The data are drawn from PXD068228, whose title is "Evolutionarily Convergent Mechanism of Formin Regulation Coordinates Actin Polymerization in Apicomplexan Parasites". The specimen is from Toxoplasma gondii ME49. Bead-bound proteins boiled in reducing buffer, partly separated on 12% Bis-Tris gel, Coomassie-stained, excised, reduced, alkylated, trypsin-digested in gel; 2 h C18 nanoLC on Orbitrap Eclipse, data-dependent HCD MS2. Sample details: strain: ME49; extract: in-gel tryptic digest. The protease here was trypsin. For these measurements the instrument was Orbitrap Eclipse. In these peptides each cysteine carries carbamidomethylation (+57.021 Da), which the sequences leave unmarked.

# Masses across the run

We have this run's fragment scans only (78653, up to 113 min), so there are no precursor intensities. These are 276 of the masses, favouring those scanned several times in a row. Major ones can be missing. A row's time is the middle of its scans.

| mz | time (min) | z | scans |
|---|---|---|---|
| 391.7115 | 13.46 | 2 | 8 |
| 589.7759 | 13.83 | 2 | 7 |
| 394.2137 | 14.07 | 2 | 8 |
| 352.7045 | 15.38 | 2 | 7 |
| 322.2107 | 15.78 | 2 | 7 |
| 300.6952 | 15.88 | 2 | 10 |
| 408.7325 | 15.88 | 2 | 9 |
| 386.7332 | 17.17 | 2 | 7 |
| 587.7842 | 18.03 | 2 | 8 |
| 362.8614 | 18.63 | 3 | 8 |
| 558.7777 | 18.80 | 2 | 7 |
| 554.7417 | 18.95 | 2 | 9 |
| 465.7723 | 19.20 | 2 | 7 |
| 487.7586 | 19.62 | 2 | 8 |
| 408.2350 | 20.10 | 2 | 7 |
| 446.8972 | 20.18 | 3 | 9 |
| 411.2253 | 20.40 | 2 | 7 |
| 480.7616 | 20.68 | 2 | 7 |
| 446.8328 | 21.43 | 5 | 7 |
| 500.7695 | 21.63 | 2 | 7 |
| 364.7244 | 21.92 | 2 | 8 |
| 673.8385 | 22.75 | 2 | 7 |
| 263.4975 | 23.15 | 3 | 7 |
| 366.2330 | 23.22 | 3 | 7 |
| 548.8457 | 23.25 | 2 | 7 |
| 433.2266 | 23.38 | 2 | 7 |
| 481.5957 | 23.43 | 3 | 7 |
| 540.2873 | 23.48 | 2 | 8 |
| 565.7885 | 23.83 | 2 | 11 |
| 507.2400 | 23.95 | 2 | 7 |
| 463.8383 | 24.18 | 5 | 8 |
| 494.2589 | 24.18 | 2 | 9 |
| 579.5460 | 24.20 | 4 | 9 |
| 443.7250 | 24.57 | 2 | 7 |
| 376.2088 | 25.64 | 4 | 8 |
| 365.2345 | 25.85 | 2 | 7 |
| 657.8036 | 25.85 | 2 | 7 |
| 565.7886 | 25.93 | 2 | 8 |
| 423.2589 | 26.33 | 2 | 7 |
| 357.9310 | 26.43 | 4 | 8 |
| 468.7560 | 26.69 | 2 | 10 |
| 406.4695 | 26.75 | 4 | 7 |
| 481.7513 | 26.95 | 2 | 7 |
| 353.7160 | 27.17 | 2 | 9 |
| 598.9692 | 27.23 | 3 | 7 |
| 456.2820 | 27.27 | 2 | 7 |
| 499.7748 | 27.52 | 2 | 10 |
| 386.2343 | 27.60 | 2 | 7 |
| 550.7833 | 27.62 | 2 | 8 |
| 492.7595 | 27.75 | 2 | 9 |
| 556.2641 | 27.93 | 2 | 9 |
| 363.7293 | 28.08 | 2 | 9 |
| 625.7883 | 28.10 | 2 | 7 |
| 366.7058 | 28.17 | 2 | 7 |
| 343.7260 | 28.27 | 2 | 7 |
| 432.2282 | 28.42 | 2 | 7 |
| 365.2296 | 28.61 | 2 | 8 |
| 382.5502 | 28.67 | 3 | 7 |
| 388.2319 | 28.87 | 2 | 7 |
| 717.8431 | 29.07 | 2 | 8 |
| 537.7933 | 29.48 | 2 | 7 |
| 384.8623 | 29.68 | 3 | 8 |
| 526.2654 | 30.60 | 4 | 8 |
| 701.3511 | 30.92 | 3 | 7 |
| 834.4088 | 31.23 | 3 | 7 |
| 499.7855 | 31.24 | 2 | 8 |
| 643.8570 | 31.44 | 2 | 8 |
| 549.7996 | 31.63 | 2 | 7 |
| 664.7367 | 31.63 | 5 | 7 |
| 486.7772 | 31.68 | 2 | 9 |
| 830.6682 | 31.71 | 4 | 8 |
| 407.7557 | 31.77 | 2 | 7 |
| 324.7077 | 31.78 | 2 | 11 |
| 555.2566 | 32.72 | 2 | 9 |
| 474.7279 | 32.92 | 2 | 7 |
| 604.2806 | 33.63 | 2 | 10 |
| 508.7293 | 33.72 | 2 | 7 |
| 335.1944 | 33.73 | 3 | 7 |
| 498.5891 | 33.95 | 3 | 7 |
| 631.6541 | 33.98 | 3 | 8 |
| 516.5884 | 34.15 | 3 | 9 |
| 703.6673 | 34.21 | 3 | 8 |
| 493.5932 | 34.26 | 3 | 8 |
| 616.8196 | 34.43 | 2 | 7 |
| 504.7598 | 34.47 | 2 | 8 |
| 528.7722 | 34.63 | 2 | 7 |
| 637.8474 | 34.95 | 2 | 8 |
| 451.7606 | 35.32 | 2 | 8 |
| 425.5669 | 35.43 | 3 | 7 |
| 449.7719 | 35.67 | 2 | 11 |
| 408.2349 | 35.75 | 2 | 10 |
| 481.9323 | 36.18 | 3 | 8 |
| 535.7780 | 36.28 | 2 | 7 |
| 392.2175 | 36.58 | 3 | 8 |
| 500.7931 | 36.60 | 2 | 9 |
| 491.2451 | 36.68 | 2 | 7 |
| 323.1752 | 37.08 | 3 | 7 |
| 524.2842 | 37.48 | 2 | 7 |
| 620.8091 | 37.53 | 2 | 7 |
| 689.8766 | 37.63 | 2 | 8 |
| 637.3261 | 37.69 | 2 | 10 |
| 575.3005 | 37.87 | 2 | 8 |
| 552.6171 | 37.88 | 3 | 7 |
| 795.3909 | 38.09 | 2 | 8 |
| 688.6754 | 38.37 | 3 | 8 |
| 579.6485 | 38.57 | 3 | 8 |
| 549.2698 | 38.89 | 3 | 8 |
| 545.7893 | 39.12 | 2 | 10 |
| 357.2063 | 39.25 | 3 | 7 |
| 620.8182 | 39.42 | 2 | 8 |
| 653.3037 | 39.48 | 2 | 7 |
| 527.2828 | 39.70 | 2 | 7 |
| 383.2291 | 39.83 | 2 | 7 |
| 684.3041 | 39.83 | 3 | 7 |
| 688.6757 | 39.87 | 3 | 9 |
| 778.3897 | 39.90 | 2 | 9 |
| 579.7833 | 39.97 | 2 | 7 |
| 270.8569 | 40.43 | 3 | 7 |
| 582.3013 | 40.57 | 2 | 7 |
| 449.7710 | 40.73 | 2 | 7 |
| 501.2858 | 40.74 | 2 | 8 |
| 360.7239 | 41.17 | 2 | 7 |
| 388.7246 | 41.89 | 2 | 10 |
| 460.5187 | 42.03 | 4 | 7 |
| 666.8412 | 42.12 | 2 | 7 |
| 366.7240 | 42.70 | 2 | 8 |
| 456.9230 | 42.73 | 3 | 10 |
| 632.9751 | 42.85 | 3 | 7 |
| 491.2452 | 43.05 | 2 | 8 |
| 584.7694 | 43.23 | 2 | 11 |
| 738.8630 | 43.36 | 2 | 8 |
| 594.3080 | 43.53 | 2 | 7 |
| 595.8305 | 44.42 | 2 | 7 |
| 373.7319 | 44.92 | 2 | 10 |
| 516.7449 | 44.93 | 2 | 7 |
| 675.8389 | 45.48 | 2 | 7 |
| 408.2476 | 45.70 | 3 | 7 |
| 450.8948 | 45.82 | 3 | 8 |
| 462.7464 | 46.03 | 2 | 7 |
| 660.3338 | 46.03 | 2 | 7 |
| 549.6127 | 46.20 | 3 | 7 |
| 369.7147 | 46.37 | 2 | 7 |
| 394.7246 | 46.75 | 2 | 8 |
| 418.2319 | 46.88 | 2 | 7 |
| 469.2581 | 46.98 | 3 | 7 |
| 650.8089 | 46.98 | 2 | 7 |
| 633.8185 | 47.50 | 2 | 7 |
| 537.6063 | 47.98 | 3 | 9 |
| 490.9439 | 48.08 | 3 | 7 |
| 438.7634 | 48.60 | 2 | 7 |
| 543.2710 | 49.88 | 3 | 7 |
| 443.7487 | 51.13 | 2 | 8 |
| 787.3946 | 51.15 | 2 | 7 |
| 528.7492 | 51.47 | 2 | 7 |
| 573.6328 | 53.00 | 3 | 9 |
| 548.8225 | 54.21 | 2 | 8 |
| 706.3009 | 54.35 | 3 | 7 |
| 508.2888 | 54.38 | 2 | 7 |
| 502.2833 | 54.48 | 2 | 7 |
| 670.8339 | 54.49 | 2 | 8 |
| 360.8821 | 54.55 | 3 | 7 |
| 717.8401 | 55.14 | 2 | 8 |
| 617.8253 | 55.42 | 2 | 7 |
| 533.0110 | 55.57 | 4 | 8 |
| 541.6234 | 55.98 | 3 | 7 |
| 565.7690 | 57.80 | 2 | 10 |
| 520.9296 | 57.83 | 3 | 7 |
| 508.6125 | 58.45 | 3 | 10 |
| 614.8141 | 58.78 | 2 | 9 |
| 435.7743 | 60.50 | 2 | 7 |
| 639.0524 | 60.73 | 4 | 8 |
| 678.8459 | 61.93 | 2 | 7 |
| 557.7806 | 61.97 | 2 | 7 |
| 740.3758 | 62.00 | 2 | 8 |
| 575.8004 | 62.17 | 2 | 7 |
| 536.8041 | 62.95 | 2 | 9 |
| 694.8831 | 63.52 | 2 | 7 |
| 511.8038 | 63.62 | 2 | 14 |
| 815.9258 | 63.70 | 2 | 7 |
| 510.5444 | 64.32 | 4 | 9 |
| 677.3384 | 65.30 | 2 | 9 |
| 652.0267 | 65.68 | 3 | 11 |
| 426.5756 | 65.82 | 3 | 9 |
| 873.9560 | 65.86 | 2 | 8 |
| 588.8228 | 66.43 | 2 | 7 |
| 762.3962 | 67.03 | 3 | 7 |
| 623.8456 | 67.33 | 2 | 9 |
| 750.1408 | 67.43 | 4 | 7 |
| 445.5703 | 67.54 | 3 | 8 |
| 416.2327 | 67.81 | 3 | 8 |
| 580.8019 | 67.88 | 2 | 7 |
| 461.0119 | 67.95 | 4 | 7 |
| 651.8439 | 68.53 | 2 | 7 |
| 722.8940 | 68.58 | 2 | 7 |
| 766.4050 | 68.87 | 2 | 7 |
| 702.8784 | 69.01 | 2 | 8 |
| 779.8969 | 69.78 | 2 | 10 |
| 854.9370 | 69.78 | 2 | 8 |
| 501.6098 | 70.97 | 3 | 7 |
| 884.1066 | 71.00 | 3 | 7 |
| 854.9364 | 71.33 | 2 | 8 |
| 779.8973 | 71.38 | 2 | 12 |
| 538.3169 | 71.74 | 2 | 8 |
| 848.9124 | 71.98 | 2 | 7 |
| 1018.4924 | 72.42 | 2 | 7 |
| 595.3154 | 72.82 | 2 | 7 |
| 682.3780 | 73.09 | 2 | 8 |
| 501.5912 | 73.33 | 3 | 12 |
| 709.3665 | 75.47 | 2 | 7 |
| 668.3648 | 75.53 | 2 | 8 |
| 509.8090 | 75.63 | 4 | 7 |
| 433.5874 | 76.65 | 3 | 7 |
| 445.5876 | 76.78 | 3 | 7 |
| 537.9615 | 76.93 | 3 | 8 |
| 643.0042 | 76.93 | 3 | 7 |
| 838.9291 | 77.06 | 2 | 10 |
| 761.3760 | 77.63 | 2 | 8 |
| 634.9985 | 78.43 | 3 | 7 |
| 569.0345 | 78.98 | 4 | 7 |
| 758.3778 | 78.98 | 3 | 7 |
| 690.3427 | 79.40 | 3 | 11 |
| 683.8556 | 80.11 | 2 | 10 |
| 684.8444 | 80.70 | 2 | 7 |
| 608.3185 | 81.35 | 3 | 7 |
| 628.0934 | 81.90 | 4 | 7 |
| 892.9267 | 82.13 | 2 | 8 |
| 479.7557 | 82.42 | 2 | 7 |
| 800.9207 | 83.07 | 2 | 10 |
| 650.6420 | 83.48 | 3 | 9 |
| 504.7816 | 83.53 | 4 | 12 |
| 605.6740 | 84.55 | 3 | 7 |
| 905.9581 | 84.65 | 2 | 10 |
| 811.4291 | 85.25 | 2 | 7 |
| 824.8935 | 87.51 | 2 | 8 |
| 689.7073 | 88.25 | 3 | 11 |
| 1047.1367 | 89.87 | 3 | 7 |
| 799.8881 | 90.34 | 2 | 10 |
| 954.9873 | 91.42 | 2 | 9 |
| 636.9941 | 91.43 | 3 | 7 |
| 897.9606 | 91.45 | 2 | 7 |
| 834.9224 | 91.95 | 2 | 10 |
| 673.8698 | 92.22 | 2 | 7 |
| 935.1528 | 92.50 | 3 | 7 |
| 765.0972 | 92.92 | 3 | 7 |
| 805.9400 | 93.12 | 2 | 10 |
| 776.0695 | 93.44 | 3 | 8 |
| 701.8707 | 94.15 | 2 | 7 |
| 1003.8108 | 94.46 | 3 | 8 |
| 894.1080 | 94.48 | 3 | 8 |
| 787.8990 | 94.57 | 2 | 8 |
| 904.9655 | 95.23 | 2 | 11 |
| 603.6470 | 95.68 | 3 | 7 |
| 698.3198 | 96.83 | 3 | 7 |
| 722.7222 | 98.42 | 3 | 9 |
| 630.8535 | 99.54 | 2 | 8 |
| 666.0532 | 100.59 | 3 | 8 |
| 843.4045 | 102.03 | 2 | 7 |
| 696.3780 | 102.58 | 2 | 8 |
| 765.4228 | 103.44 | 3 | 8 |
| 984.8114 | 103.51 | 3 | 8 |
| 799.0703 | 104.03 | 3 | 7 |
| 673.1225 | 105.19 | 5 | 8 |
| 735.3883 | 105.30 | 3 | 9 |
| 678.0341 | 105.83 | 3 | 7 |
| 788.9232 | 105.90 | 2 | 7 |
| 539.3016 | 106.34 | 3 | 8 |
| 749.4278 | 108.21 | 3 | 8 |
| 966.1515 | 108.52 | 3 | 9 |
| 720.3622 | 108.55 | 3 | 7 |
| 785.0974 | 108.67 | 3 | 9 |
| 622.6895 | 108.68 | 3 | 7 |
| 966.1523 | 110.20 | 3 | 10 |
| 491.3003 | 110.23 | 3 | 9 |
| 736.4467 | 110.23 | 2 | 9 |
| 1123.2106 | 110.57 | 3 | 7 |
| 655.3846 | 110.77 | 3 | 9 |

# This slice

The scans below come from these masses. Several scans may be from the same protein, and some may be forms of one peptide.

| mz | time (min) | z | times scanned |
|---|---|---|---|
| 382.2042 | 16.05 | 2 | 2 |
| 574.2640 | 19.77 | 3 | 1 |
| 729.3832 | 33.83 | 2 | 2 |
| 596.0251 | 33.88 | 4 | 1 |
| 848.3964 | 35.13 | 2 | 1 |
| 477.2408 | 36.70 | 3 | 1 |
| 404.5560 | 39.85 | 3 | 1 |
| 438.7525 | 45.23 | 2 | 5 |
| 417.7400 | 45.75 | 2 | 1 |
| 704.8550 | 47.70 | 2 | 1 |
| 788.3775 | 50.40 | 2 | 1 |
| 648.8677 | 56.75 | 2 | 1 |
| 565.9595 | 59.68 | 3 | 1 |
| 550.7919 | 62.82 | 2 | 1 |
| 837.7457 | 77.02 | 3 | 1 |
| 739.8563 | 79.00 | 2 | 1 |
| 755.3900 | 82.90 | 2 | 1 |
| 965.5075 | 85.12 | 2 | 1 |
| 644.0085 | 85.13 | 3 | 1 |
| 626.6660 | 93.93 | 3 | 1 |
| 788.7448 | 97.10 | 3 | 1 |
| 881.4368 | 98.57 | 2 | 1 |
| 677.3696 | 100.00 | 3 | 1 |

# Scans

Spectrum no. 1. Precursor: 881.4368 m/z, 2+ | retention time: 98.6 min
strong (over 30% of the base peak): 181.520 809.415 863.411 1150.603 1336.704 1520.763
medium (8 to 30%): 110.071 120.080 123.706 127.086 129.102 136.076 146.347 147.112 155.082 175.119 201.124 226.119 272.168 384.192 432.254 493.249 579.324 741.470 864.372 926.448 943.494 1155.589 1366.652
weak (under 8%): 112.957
Putative peptide: SGPPSWGTQVWFSLGR (confidence 90%)
Fragment matches:
m/z 120.080: imm(F)
m/z 127.086: int GP-28
m/z 155.082: int GP
m/z 175.119: y1
m/z 201.124: int SL
m/z 432.254: y4
m/z 579.324: y5
m/z 809.415: y14(2+)
m/z 1150.603: y10
m/z 1520.763: y13

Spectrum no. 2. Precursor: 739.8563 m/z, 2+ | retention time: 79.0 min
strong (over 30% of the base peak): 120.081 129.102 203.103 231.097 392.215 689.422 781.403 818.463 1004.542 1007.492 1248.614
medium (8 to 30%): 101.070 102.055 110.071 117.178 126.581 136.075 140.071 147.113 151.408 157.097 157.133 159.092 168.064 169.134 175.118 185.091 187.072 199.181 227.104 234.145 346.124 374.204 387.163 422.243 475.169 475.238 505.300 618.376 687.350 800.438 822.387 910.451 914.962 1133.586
Putative peptide: TEDEWEALIGTSK (confidence 99%)
Fragment matches:
m/z 102.055: imm(E)
m/z 129.102: y1-18
m/z 147.113: y1
m/z 159.092: imm(W)
m/z 203.103: a2
m/z 231.097: b2
m/z 234.145: y2
m/z 346.124: b3
m/z 374.204: y4-18
m/z 392.215: y4
m/z 475.169: b4
m/z 505.300: y5
m/z 618.376: y6
m/z 689.422: y7
m/z 818.463: y8
m/z 1004.542: y9
m/z 1133.586: y10
m/z 1248.614: y11

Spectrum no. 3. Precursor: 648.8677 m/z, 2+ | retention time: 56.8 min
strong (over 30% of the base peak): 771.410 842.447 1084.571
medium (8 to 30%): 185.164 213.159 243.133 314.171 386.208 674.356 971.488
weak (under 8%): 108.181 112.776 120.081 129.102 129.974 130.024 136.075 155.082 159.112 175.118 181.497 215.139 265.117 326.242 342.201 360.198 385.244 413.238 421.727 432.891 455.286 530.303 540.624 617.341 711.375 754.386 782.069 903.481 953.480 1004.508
Putative peptide: LVLEAPGSGIGQR (confidence 99%)
Fragment matches:
m/z 155.082: int PG
m/z 175.118: y1
m/z 185.164: a2
m/z 213.159: b2
m/z 215.139: int LE-28
m/z 243.133: int LE
m/z 314.171: int LEA
m/z 326.242: b3
m/z 342.201: int VLE
m/z 360.198: y3
m/z 386.208: y8(2+)
m/z 413.238: int VLEA
m/z 421.727: y9(2+)
m/z 455.286: b4
m/z 530.303: y5
m/z 617.341: y6
m/z 674.356: y7
m/z 754.386: y8-17
m/z 771.410: y8
m/z 842.447: y9
m/z 953.480: y10-18
m/z 971.488: y10
m/z 1084.571: y11

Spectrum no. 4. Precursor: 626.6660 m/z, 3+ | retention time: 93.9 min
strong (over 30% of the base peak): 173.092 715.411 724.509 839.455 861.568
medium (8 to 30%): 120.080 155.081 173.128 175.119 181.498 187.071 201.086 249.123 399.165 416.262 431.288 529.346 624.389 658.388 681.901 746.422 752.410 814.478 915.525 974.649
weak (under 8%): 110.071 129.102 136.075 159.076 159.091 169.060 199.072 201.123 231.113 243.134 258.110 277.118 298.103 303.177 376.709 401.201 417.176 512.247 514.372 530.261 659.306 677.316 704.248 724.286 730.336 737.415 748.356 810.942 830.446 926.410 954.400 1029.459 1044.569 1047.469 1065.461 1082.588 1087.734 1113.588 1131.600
Putative peptide: AEGEEDCLLHPLLLLR (confidence 99%)
Fragment matches:
m/z 110.071: imm(H)
m/z 159.076: int EG-28
m/z 169.060: int EG-18
m/z 173.092: a2
m/z 175.119: y1
m/z 187.071: int EG
m/z 201.086: b2
m/z 258.110: b3
m/z 431.288: y7(2+)
m/z 514.372: y4
m/z 624.389: y10(2+)
m/z 681.901: y11(2+)
m/z 724.509: y6
m/z 737.415: y12-18(2+)
m/z 746.422: y12(2+)
m/z 810.942: y13(2+)
m/z 830.446: y14-18(2+)
m/z 839.455: y14(2+)
m/z 861.568: y7
m/z 974.649: y8
m/z 1087.734: y9
Looks chimeric with: EFASLEASETVGELLQR, 3+, precursor 626.99. Ions: b2 277.118, y2 303.177, y3 416.262, y4 529.346, y5 658.388, b6 677.316, y6 715.411, b7 748.356, y7 814.478, y8 915.525, y9 1044.569, y10 1131.600

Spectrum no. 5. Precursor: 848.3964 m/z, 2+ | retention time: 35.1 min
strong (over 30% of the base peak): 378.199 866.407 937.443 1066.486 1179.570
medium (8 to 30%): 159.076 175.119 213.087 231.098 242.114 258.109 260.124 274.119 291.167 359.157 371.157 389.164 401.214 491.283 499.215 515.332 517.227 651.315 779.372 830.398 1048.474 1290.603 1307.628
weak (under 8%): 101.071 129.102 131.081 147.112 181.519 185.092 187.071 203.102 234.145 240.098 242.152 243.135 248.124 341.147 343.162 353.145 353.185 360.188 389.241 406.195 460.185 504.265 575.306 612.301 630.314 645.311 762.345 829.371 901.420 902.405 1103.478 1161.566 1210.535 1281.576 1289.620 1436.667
Putative peptide: SATEQIEASQCLSGSK (confidence 99%)
Fragment matches:
m/z 101.071: imm(Q)
m/z 129.102: y1-18
m/z 131.081: a2
m/z 147.112: y1
m/z 159.076: b2
m/z 203.102: int TE-28
m/z 213.087: int TE-18
m/z 231.098: int TE
m/z 234.145: y2
m/z 240.098: int EQ-18
m/z 242.114: b3-18
m/z 242.152: int QI
m/z 243.135: int IE
m/z 258.109: int EQ
m/z 260.124: b3
m/z 291.167: y3
m/z 341.147: int TEQ-18
m/z 359.157: int TEQ
m/z 360.188: y4-18
m/z 371.157: b4-18
m/z 378.199: y4
m/z 389.164: b4
m/z 491.283: y5
m/z 499.215: b5-18
m/z 517.227: b5
m/z 612.301: b6-18
m/z 630.314: b6
m/z 645.311: y12-18(2+)
m/z 651.315: y6
m/z 762.345: y7-17
m/z 779.372: y7
m/z 830.398: b8
m/z 866.407: y8
m/z 937.443: y9
m/z 1048.474: y10-18
m/z 1066.486: y10
m/z 1161.566: y11-18
m/z 1179.570: y11
m/z 1289.620: y12-18
m/z 1290.603: y12-17
m/z 1307.628: y12
m/z 1436.667: y13

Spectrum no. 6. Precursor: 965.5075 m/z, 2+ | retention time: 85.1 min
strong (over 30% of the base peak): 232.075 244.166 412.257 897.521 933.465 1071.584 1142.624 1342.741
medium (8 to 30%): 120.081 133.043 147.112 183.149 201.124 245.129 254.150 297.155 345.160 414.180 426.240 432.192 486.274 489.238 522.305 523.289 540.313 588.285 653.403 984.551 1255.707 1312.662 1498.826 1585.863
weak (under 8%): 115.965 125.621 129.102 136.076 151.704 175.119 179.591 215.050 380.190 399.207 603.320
Putative peptide: ACLSGVSLASSPFLQPAPK (confidence 99%)
Fragment matches:
m/z 120.081: imm(F)
m/z 129.102: y1-18
m/z 133.043: imm(C(cam))
m/z 147.112: y1
m/z 201.124: int LS
m/z 232.075: b2
m/z 244.166: y2
m/z 245.129: int PF
m/z 297.155: int QPA
m/z 345.160: b3
m/z 412.257: y4
m/z 414.180: b4-18
m/z 432.192: b4
m/z 486.274: int PFLQ
m/z 523.289: y5-17
m/z 540.313: y5
m/z 588.285: b6
m/z 653.403: y6
m/z 897.521: y8
m/z 984.551: y9
m/z 1071.584: y10
m/z 1142.624: y11
m/z 1255.707: y12
m/z 1342.741: y13
m/z 1498.826: y15
m/z 1585.863: y16

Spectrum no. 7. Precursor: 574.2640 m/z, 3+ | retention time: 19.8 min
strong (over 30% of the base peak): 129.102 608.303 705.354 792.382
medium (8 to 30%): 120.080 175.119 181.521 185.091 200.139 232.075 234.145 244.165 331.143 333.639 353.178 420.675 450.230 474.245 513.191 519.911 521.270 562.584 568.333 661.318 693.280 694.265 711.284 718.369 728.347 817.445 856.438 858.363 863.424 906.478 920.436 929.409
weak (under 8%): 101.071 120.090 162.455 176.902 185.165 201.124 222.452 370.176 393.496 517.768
Putative peptide: QSHCPTFASPSASSTR (confidence 99%)
Fragment matches:
m/z 101.071: a1
m/z 120.080: imm(F)
m/z 175.119: y1
m/z 185.091: int SP
m/z 353.178: y7(2+)
m/z 420.675: b7-18(2+)
m/z 450.230: y4
m/z 513.191: b4
m/z 521.270: y5
m/z 608.303: y6
m/z 693.280: b6-18
m/z 694.265: b6-17
m/z 705.354: y7
m/z 711.284: b6
m/z 792.382: y8
m/z 858.363: b7
m/z 863.424: y9
m/z 929.409: b8

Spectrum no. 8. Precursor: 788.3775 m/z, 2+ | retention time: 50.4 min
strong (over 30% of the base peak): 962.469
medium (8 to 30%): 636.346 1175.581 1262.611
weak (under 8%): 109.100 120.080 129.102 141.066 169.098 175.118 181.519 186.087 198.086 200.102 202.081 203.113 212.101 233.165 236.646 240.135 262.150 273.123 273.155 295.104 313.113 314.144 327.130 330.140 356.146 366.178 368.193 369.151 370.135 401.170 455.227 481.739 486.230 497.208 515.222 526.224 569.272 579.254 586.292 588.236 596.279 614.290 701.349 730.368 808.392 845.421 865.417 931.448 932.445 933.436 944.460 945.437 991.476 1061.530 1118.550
Putative peptide: GGAQSGGVPGGDGGFLSR (confidence 99%)
Fragment matches:
m/z 120.080: imm(F)
m/z 175.118: y1
m/z 186.087: b3
m/z 200.102: int AQ
m/z 202.081: int SGG
m/z 212.101: int PGG
m/z 262.150: y2
m/z 314.144: b4
m/z 327.130: int PGGD
m/z 330.140: int QSGG
m/z 401.170: b5
m/z 481.739: y10(2+)
m/z 497.208: b7-18
m/z 515.222: b7
m/z 586.292: a8
m/z 596.279: b8-18
m/z 614.290: b8
m/z 636.346: y6
m/z 808.392: y8
m/z 865.417: y9
m/z 944.460: y10-18
m/z 945.437: y10-17
m/z 962.469: y10
m/z 1061.530: y11
m/z 1118.550: y12
m/z 1175.581: y13
m/z 1262.611: y14

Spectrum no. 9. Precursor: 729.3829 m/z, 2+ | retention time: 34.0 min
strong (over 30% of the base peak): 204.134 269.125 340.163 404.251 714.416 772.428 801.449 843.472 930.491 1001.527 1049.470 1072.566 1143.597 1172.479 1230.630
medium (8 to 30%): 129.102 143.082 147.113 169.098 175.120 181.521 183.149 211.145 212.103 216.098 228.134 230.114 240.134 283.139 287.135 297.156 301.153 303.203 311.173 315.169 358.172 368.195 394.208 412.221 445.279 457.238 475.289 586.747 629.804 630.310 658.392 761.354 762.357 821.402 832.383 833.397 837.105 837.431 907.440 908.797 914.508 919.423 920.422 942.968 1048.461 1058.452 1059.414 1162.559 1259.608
Putative peptide: GAVSAAAESPAAATVGK (confidence 99%)
Fragment matches:
m/z 129.102: y1-18
m/z 143.082: int AA
m/z 147.113: y1
m/z 169.098: int PA
m/z 204.134: y2
m/z 212.103: int SAA-18
m/z 228.134: b3
m/z 230.114: int SAA
m/z 240.134: int PAA
m/z 297.156: b4-18
m/z 301.153: int SAAA
m/z 303.203: y3
m/z 311.173: int PAAA
m/z 315.169: b4
m/z 368.195: b5-18
m/z 404.251: y4
m/z 412.221: int PAAAT
m/z 457.238: b6
m/z 475.289: y5
m/z 714.416: y8
m/z 801.449: y9
m/z 930.491: y10
m/z 1001.527: y11
m/z 1072.566: y12
m/z 1143.597: y13
m/z 1230.630: y14

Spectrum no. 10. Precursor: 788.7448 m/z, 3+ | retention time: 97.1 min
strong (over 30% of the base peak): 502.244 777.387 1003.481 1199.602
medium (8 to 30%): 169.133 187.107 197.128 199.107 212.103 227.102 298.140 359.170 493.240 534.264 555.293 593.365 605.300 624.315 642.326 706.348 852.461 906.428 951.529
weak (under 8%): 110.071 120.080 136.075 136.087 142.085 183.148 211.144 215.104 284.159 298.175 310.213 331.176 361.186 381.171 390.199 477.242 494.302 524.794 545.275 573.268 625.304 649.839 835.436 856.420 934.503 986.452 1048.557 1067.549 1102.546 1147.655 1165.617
Putative peptide: DVPNFPVSPLVPVPEATAGSQSR (confidence 99%)
Fragment matches:
m/z 120.080: imm(F)
m/z 169.133: int VP-28
m/z 183.148: int PL-28
m/z 187.107: a2
m/z 197.128: int VP
m/z 199.107: int PE-28
m/z 211.144: int PL
m/z 212.103: int PN
m/z 215.104: b2
m/z 227.102: int PE
m/z 284.159: a3
m/z 298.140: int PEA
m/z 298.175: int SPL
m/z 310.213: int PLV
m/z 359.170: int PNF
m/z 477.242: y4
m/z 493.240: y10-18(2+)
m/z 494.302: int PVSPL
m/z 502.244: y10(2+)
m/z 534.264: y5
m/z 545.275: a5
m/z 555.293: int PNFPV
m/z 573.268: b5
m/z 593.365: int PVSPLV
m/z 605.300: y6
m/z 642.326: int PNFPVS
m/z 649.839: y13(2+)
m/z 706.348: y7
m/z 777.387: y8
m/z 856.420: b8
m/z 906.428: y9
m/z 986.452: y10-17
m/z 1003.481: y10
m/z 1102.546: y11
m/z 1165.617: b11
m/z 1199.602: y12

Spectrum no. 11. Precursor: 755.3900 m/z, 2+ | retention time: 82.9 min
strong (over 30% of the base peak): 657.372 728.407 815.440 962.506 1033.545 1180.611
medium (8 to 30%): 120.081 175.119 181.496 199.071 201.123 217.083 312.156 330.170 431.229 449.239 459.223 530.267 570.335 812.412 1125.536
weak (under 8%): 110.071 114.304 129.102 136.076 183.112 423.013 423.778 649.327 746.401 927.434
Putative peptide: ESLFAFSASPGQLR (confidence 99%)
Fragment matches:
m/z 120.081: imm(F)
m/z 175.119: y1
m/z 199.071: b2-18
m/z 217.083: b2
m/z 312.156: b3-18
m/z 330.170: b3
m/z 459.223: b4-18
m/z 530.267: b5-18
m/z 570.335: y5
m/z 657.372: y6
m/z 728.407: y7
m/z 815.440: y8
m/z 962.506: y9
m/z 1033.545: y10
m/z 1180.611: y11
Looks chimeric with: VTFTELDGQM(+15.99)PTDSQFQFR, 3+, precursor 755.02. Ions: b2 201.123, b4 449.239, y6 812.412, y7 927.434, y9 1125.536

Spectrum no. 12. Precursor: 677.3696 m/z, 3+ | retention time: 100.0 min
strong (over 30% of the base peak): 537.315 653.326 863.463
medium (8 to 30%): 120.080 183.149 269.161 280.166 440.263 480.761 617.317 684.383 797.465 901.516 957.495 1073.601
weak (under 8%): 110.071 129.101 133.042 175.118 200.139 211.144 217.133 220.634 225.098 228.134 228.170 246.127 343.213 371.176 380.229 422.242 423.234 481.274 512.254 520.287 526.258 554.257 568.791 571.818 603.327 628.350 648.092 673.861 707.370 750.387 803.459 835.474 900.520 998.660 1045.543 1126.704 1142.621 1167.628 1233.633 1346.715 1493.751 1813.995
Putative peptide: TSDLHVPIPLCLFPPPAR (confidence 99%)
Fragment matches:
m/z 110.071: imm(H)
m/z 120.080: imm(F)
m/z 133.042: imm(C(cam))
m/z 175.118: y1
m/z 183.149: int PI-28
m/z 211.144: int PI
m/z 220.634: y4(2+)
m/z 269.161: y5(2+)
m/z 343.213: y3
m/z 371.176: int PLC
m/z 423.234: y4-17
m/z 440.263: y4
m/z 480.761: b9(2+)
m/z 520.287: y5-17
m/z 537.315: y5
m/z 554.257: b5
m/z 617.317: b11(2+)
m/z 653.326: b6
m/z 673.861: b12(2+)
m/z 684.383: y6
m/z 797.465: y7
m/z 835.474: a8
m/z 863.463: b8
m/z 957.495: y8
m/z 1073.601: b10
m/z 1167.628: y10
m/z 1233.633: b11
m/z 1346.715: b12

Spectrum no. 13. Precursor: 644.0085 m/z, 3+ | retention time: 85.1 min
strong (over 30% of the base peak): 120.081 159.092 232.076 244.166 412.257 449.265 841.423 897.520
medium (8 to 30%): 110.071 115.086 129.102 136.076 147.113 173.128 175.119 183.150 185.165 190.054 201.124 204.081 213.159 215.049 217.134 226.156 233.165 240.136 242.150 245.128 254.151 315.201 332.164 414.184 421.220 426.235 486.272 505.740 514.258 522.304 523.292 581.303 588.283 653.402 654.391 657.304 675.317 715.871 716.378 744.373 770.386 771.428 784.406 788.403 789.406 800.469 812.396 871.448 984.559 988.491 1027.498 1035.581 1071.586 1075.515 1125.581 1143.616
The same neutral mass as scan 6, at another charge and at about the same time. Recurring here: scan 6's b6, y1, y2, y4, y6, y8, y9 and y10.
Putative peptide: ACLSGVSLASSPFLQPAPK (confidence 99%)
Fragment matches:
m/z 120.081: imm(F)
m/z 129.102: y1-18
m/z 147.113: y1
m/z 173.128: int LS-28
m/z 201.124: int LS
m/z 204.081: a2
m/z 217.134: int PF-28
m/z 226.156: y2-18
m/z 232.076: b2
m/z 242.150: int LQ
m/z 244.166: y2
m/z 245.128: int PF
m/z 315.201: y3
m/z 332.164: int SPF
m/z 412.257: y4
m/z 414.184: b4-18
m/z 449.265: y8(2+)
m/z 486.272: int PFLQ
m/z 523.292: y5-17
m/z 588.283: b6
m/z 653.402: y6
m/z 657.304: b7-18
m/z 675.317: b7
m/z 770.386: b8-18
m/z 788.403: b8
m/z 800.469: y7
m/z 841.423: b9-18
m/z 897.520: y8
m/z 984.559: y9
m/z 1071.586: y10
m/z 1125.581: y11-17

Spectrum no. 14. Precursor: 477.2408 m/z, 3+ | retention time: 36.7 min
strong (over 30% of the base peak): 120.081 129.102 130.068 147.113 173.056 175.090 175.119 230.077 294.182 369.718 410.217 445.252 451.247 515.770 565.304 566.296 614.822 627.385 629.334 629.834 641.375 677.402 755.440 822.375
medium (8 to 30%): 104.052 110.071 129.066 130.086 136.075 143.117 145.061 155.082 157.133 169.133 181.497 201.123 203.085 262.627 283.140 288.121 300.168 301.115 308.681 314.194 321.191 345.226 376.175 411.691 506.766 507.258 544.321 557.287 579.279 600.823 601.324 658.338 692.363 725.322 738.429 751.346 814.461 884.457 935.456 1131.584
Putative peptide: DGGAVEGLDRDVAR (confidence 99%)
Fragment matches:
m/z 145.061: a2
m/z 173.056: b2
m/z 175.119: y1
m/z 230.077: b3
m/z 300.168: y5-17(2+)
m/z 301.115: b4
m/z 308.681: y5(2+)
m/z 345.226: y3
m/z 451.247: y8(2+)
m/z 506.766: y9-18(2+)
m/z 507.258: y9-17(2+)
m/z 515.770: y9(2+)
m/z 565.304: y10(2+)
m/z 600.823: y11(2+)
m/z 601.324: y11(2+) 13C
m/z 629.334: y12(2+)
m/z 629.834: y12(2+) 13C
m/z 884.457: y8-17

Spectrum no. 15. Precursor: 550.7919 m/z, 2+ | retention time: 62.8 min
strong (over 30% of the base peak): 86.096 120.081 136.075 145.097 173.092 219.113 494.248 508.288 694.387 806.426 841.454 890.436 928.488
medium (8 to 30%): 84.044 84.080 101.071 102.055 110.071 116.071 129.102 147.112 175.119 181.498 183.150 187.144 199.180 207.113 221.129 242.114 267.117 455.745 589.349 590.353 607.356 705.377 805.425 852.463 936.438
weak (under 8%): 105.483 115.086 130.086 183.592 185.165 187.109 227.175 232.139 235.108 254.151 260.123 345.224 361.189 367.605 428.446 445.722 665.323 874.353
Putative peptide: TASFSVYLGR (confidence 99%)
Fragment matches:
m/z 86.096: imm(L/I)
m/z 120.081: imm(F)
m/z 136.075: imm(Y)
m/z 145.097: a2
m/z 173.092: b2
m/z 175.119: y1
m/z 187.109: int SV
m/z 207.113: int SF-28
m/z 232.139: y2
m/z 235.108: int SF
m/z 242.114: b3-18
m/z 260.123: b3
m/z 345.224: y3
m/z 455.745: y8-18(2+)
m/z 508.288: y4
m/z 607.356: y5
m/z 694.387: y6
m/z 841.454: y7
m/z 928.488: y8

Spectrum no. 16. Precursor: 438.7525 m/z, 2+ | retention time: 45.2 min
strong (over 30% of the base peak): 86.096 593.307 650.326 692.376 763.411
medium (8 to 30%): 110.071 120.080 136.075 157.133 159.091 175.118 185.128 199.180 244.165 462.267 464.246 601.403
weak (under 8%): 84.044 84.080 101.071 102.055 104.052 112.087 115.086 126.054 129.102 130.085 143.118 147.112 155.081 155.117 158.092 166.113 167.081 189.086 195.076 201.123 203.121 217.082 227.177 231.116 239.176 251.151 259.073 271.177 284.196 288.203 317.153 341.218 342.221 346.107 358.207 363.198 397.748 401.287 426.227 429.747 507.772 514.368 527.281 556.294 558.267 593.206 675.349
Putative peptide: LAVMSSLR (confidence 99%)
Fragment matches:
m/z 86.096: imm(L/I)
m/z 104.052: imm(M)
m/z 112.087: imm(R-17)
m/z 157.133: a2
m/z 158.092: y1-17
m/z 175.118: y1
m/z 185.128: b2
m/z 201.123: int SL
m/z 203.121: int VM-28
m/z 231.116: int VM
m/z 271.177: y2-17
m/z 284.196: b3
m/z 288.203: y2
m/z 358.207: y3-17
m/z 429.747: precursor-18(2+)
m/z 462.267: y4
m/z 593.307: y5
m/z 675.349: y6-17
m/z 692.376: y6
m/z 763.411: y7

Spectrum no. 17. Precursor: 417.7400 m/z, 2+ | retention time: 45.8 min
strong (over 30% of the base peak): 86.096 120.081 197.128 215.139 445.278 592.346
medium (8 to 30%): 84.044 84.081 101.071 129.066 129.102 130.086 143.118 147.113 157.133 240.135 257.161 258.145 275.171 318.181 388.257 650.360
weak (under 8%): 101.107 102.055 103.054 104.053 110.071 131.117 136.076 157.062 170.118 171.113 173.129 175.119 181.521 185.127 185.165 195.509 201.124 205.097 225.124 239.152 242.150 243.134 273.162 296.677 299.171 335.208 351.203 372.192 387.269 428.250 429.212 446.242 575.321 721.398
Putative peptide: EIFGLQK (confidence 99%)
Fragment matches:
m/z 84.044: imm(E-18)
m/z 84.081: imm(K-17)
m/z 86.096: imm(L/I)
m/z 101.071: imm(Q)
m/z 101.107: imm(K)
m/z 102.055: a1
m/z 120.081: imm(F)
m/z 129.102: y1-18
m/z 130.086: y1-17
m/z 143.118: int GL-28
m/z 147.113: y1
m/z 171.113: int GL
m/z 205.097: int FG
m/z 215.139: a2
m/z 225.124: b2-18
m/z 242.150: int LQ
m/z 243.134: b2
m/z 257.161: y2-18
m/z 258.145: y2-17
m/z 275.171: y2
m/z 296.677: y5(2+)
m/z 299.171: int GLQ
m/z 318.181: int IFG
m/z 372.192: b3-18
m/z 388.257: y3
m/z 428.250: y4-17
m/z 429.212: b4-18
m/z 445.278: y4
m/z 446.242: int FGLQ
m/z 575.321: y5-17
m/z 592.346: y5

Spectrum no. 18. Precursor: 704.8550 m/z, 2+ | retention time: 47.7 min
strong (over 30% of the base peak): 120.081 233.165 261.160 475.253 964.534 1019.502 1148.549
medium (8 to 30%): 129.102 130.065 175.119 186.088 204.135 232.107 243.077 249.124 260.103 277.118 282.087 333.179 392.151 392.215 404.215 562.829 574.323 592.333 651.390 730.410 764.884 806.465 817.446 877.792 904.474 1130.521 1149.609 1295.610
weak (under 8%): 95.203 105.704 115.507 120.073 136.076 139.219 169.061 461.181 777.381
Putative peptide: IFEDSSGVVAAEGK (confidence 99%)
Fragment matches:
m/z 120.081: imm(F)
m/z 129.102: y1-18
m/z 204.135: y2
m/z 233.165: a2
m/z 249.124: int FE-28
m/z 261.160: b2
m/z 277.118: int FE
m/z 333.179: y3
m/z 404.215: y4
m/z 475.253: y5
m/z 574.323: y6
m/z 730.410: y8
m/z 817.446: y9
m/z 904.474: y10
m/z 1019.502: y11
m/z 1130.521: y12-18
m/z 1148.549: y12
m/z 1295.610: y13

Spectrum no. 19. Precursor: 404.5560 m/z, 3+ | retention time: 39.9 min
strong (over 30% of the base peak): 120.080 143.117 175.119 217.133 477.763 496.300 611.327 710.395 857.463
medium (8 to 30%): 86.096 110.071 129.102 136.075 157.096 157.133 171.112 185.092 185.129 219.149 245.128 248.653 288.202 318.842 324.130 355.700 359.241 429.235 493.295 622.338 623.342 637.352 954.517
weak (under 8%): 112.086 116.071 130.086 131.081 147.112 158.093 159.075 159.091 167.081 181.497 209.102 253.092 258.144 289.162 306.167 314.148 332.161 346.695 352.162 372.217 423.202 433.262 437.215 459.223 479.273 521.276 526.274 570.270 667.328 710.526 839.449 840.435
Putative peptide: VASPFVDHAIR (confidence 99%)
Fragment matches:
m/z 86.096: imm(L/I)
m/z 110.071: imm(H)
m/z 112.086: imm(R-17)
m/z 120.080: imm(F)
m/z 131.081: int AS-28
m/z 143.117: a2
m/z 157.096: int SP-28
m/z 157.133: int AI-28
m/z 158.093: y1-17
m/z 159.075: int AS
m/z 167.081: int SP-18
m/z 171.112: b2
m/z 175.119: y1
m/z 185.092: int SP
m/z 185.129: int AI
m/z 209.102: int HA
m/z 217.133: int PF-28
m/z 245.128: int PF
m/z 248.653: y4(2+)
m/z 253.092: int DH
m/z 258.144: b3
m/z 288.202: y2
m/z 306.167: y5(2+)
m/z 314.148: int SPF-18
m/z 318.842: y8(3+)
m/z 324.130: int DHA
m/z 332.161: int SPF
m/z 346.695: y6-18(2+)
m/z 352.162: int VDH
m/z 355.700: y6(2+)
m/z 359.241: y3
m/z 423.202: int VDHA
m/z 429.235: y7(2+)
m/z 437.215: int DHAI
m/z 459.223: int PFVD
m/z 477.763: y8(2+)
m/z 479.273: y4-17
m/z 496.300: y4
m/z 521.276: y9(2+)
m/z 611.327: y5
m/z 710.395: y6
m/z 839.449: y7-18
m/z 840.435: y7-17
m/z 857.463: y7
m/z 954.517: y8

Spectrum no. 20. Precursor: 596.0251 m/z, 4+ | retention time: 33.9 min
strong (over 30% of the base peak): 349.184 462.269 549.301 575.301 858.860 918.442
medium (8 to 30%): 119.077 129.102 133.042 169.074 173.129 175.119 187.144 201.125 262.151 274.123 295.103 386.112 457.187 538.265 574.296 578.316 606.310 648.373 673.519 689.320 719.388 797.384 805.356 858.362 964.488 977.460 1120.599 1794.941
Putative peptide: EGCGVEVEKKEDEEDVSLSSR (confidence 90%)
Fragment matches:
m/z 133.042: imm(C(cam))
m/z 173.129: int SL-28
m/z 175.119: y1
m/z 201.125: int SL
m/z 262.151: y2
m/z 349.184: y3
m/z 386.112: b4-18
m/z 462.269: y4
m/z 549.301: y5
m/z 648.373: y6
m/z 858.362: b15-18(2+)
m/z 858.860: b15-18(2+) 13C

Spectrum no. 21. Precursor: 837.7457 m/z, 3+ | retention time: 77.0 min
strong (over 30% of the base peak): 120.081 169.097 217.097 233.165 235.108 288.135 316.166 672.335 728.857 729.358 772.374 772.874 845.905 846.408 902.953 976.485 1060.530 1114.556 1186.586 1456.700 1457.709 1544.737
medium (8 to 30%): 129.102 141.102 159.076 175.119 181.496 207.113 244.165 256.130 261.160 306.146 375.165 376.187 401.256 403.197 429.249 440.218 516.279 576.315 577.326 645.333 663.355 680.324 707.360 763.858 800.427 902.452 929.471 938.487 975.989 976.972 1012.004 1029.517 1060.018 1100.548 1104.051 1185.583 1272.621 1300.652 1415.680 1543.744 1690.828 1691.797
Putative peptide: FSASPAFLFSPSSAGQEKPEEAAR (confidence 99%)
Fragment matches:
m/z 120.081: imm(F)
m/z 141.102: int PA-28
m/z 159.076: int SA
m/z 169.097: int PA
m/z 175.119: y1
m/z 207.113: a2
m/z 217.097: b2-18
m/z 233.165: int FL-28
m/z 235.108: b2
m/z 256.130: int ASP
m/z 261.160: int FL
m/z 288.135: b3-18
m/z 306.146: b3
m/z 316.166: int PAF
m/z 375.165: b4-18
m/z 403.197: int SPAF
m/z 429.249: int PAFL
m/z 663.355: int PAFLFS
m/z 672.335: y6
m/z 680.324: y13(2+)
m/z 728.857: y14(2+)
m/z 729.358: y14(2+) 13C
m/z 763.858: y15-17(2+)
m/z 772.374: y15(2+)
m/z 772.874: y15(2+) 13C
m/z 800.427: y7
m/z 845.905: y16(2+)
m/z 846.408: y16(2+) 13C
m/z 902.452: y17(2+)
m/z 929.471: y8
m/z 975.989: y18(2+)
m/z 1060.018: y20(2+)
m/z 1114.556: y10
m/z 1185.583: y11
m/z 1272.621: y12
m/z 1456.700: y14
m/z 1457.709: y14 13C
m/z 1543.744: y15
m/z 1544.737: y15 13C
m/z 1690.828: y16

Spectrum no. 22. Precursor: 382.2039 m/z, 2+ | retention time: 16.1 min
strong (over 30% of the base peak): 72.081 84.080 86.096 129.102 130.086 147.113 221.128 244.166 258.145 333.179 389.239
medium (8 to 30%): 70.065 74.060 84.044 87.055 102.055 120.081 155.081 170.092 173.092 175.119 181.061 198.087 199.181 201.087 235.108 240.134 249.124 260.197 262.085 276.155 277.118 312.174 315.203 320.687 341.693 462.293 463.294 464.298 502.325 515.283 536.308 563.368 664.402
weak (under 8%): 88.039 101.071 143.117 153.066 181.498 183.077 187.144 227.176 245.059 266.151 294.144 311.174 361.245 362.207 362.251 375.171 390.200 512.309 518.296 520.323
Putative peptide: TFAEAPK (confidence 98%)
Fragment matches:
m/z 70.065: imm(P)
m/z 74.060: a1
m/z 84.044: imm(E-18)
m/z 84.080: imm(K-17)
m/z 102.055: imm(E)
m/z 120.081: imm(F)
m/z 129.102: y1-18
m/z 130.086: y1-17
m/z 147.113: y1
m/z 221.128: a2
m/z 244.166: y2
m/z 249.124: b2
m/z 258.145: y5(2+)
m/z 315.203: y3
m/z 515.283: y5

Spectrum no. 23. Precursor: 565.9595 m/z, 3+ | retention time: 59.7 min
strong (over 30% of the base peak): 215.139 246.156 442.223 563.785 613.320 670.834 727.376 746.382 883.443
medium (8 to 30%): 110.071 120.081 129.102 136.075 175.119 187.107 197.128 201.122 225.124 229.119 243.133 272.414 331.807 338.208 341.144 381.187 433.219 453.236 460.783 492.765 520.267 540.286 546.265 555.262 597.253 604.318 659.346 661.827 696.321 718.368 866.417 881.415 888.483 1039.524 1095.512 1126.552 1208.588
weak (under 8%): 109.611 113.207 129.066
Putative peptide: ELLDVSGVHSIQGDAR (confidence 99%)
Fragment matches:
m/z 110.071: imm(H)
m/z 175.119: y1
m/z 187.107: int VS
m/z 201.122: int SI
m/z 215.139: a2
m/z 225.124: b2-18
m/z 229.119: int LD
m/z 243.133: b2
m/z 246.156: y2
m/z 338.208: b3-18
m/z 381.187: int SGVH
m/z 433.219: y8-18(2+)
m/z 442.223: y8(2+)
m/z 453.236: b4-18
m/z 520.267: y10(2+)
m/z 546.265: y5
m/z 555.262: y11-17(2+)
m/z 563.785: y11(2+)
m/z 604.318: y12-18(2+)
m/z 613.320: y12(2+)
m/z 659.346: y6
m/z 661.827: y13-18(2+)
m/z 670.834: y13(2+)
m/z 718.368: y14-18(2+)
m/z 727.376: y14(2+)
m/z 746.382: y7
m/z 866.417: y8-17
m/z 883.443: y8
m/z 1039.524: y10
m/z 1126.552: y11
m/z 1208.588: y12-17

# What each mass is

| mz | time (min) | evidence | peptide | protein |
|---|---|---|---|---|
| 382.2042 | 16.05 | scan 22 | TFAEAPK | Uncharacterized protein (S8EWV4) |
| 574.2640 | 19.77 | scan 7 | QSHCPTFASPSASSTR | Uncharacterized protein (S8EWV4) |
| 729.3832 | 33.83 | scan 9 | GAVSAAAESPAAATVGK | Uncharacterized protein (S8EWV4) |
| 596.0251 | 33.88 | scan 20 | EGCGVEVEKKEDEEDVSLSSR | Uncharacterized protein (S8EWV4) |
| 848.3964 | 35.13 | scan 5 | SATEQIEASQCLSGSK | Uncharacterized protein (S8EWV4) |
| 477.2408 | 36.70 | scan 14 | DGGAVEGLDRDVAR | Uncharacterized protein (S8EWV4) |
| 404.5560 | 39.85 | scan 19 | VASPFVDHAIR | Uncharacterized protein (S8EWV4) |
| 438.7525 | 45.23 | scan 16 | LAVMSSLR | Uncharacterized protein (S8EWV4) |
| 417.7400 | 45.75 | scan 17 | EIFGLQK | Uncharacterized protein (S8EWV4) |
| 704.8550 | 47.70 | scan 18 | IFEDSSGVVAAEGK | Uncharacterized protein (S8EWV4) |
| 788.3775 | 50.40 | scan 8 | GGAQSGGVPGGDGGFLSR | Uncharacterized protein (S8EWV4) |
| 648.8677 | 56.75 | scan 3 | LVLEAPGSGIGQR | Uncharacterized protein (S8EWV4) |
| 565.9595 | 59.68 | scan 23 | ELLDVSGVHSIQGDAR | Uncharacterized protein (S8EWV4) |
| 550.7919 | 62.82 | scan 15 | TASFSVYLGR | Uncharacterized protein (S8EWV4) |
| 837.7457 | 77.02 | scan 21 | FSASPAFLFSPSSAGQEKPEEAAR | Uncharacterized protein (S8EWV4) |
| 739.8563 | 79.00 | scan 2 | TEDEWEALIGTSK | Uncharacterized protein (S8EWV4) |
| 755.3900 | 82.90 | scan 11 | ESLFAFSASPGQLR | Uncharacterized protein (S8EWV4) |
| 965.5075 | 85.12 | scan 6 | ACLSGVSLASSPFLQPAPK | Uncharacterized protein (S8EWV4) |
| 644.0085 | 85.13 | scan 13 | ACLSGVSLASSPFLQPAPK | Uncharacterized protein (S8EWV4) |
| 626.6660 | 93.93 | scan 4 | AEGEEDCLLHPLLLLR | Uncharacterized protein (S8EWV4) |
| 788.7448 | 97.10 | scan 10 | DVPNFPVSPLVPVPEATAGSQSR | Uncharacterized protein (S8EWV4) |
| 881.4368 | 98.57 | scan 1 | SGPPSWGTQVWFSLGR | Uncharacterized protein (S8EWV4) |
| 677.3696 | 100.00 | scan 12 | TSDLHVPIPLCLFPPPAR | Uncharacterized protein (S8EWV4) |

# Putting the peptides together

- Scans 1, 2, 3, 4, 5, 6, 7, 8, 9, 10, 11, 12, 13, 14, 15, 16, 17, 18, 19, 20, 21, 22 and 23: 22 peptides of Uncharacterized protein (TGME49_234230, S8EWV4). These scans cover residues 215-235, 469-482, 539-552, 568-574, 678-701, 734-749, 860-873, 989-1027, 1187-1199, 1533-1550, 1566-1581, 1612-1634, 1637-1654, 1680-1698, 1903-1909, 1924-1939, 1958-1974, 2073-2088, 2134-2141 and 2147-2157 of its 4628 residues.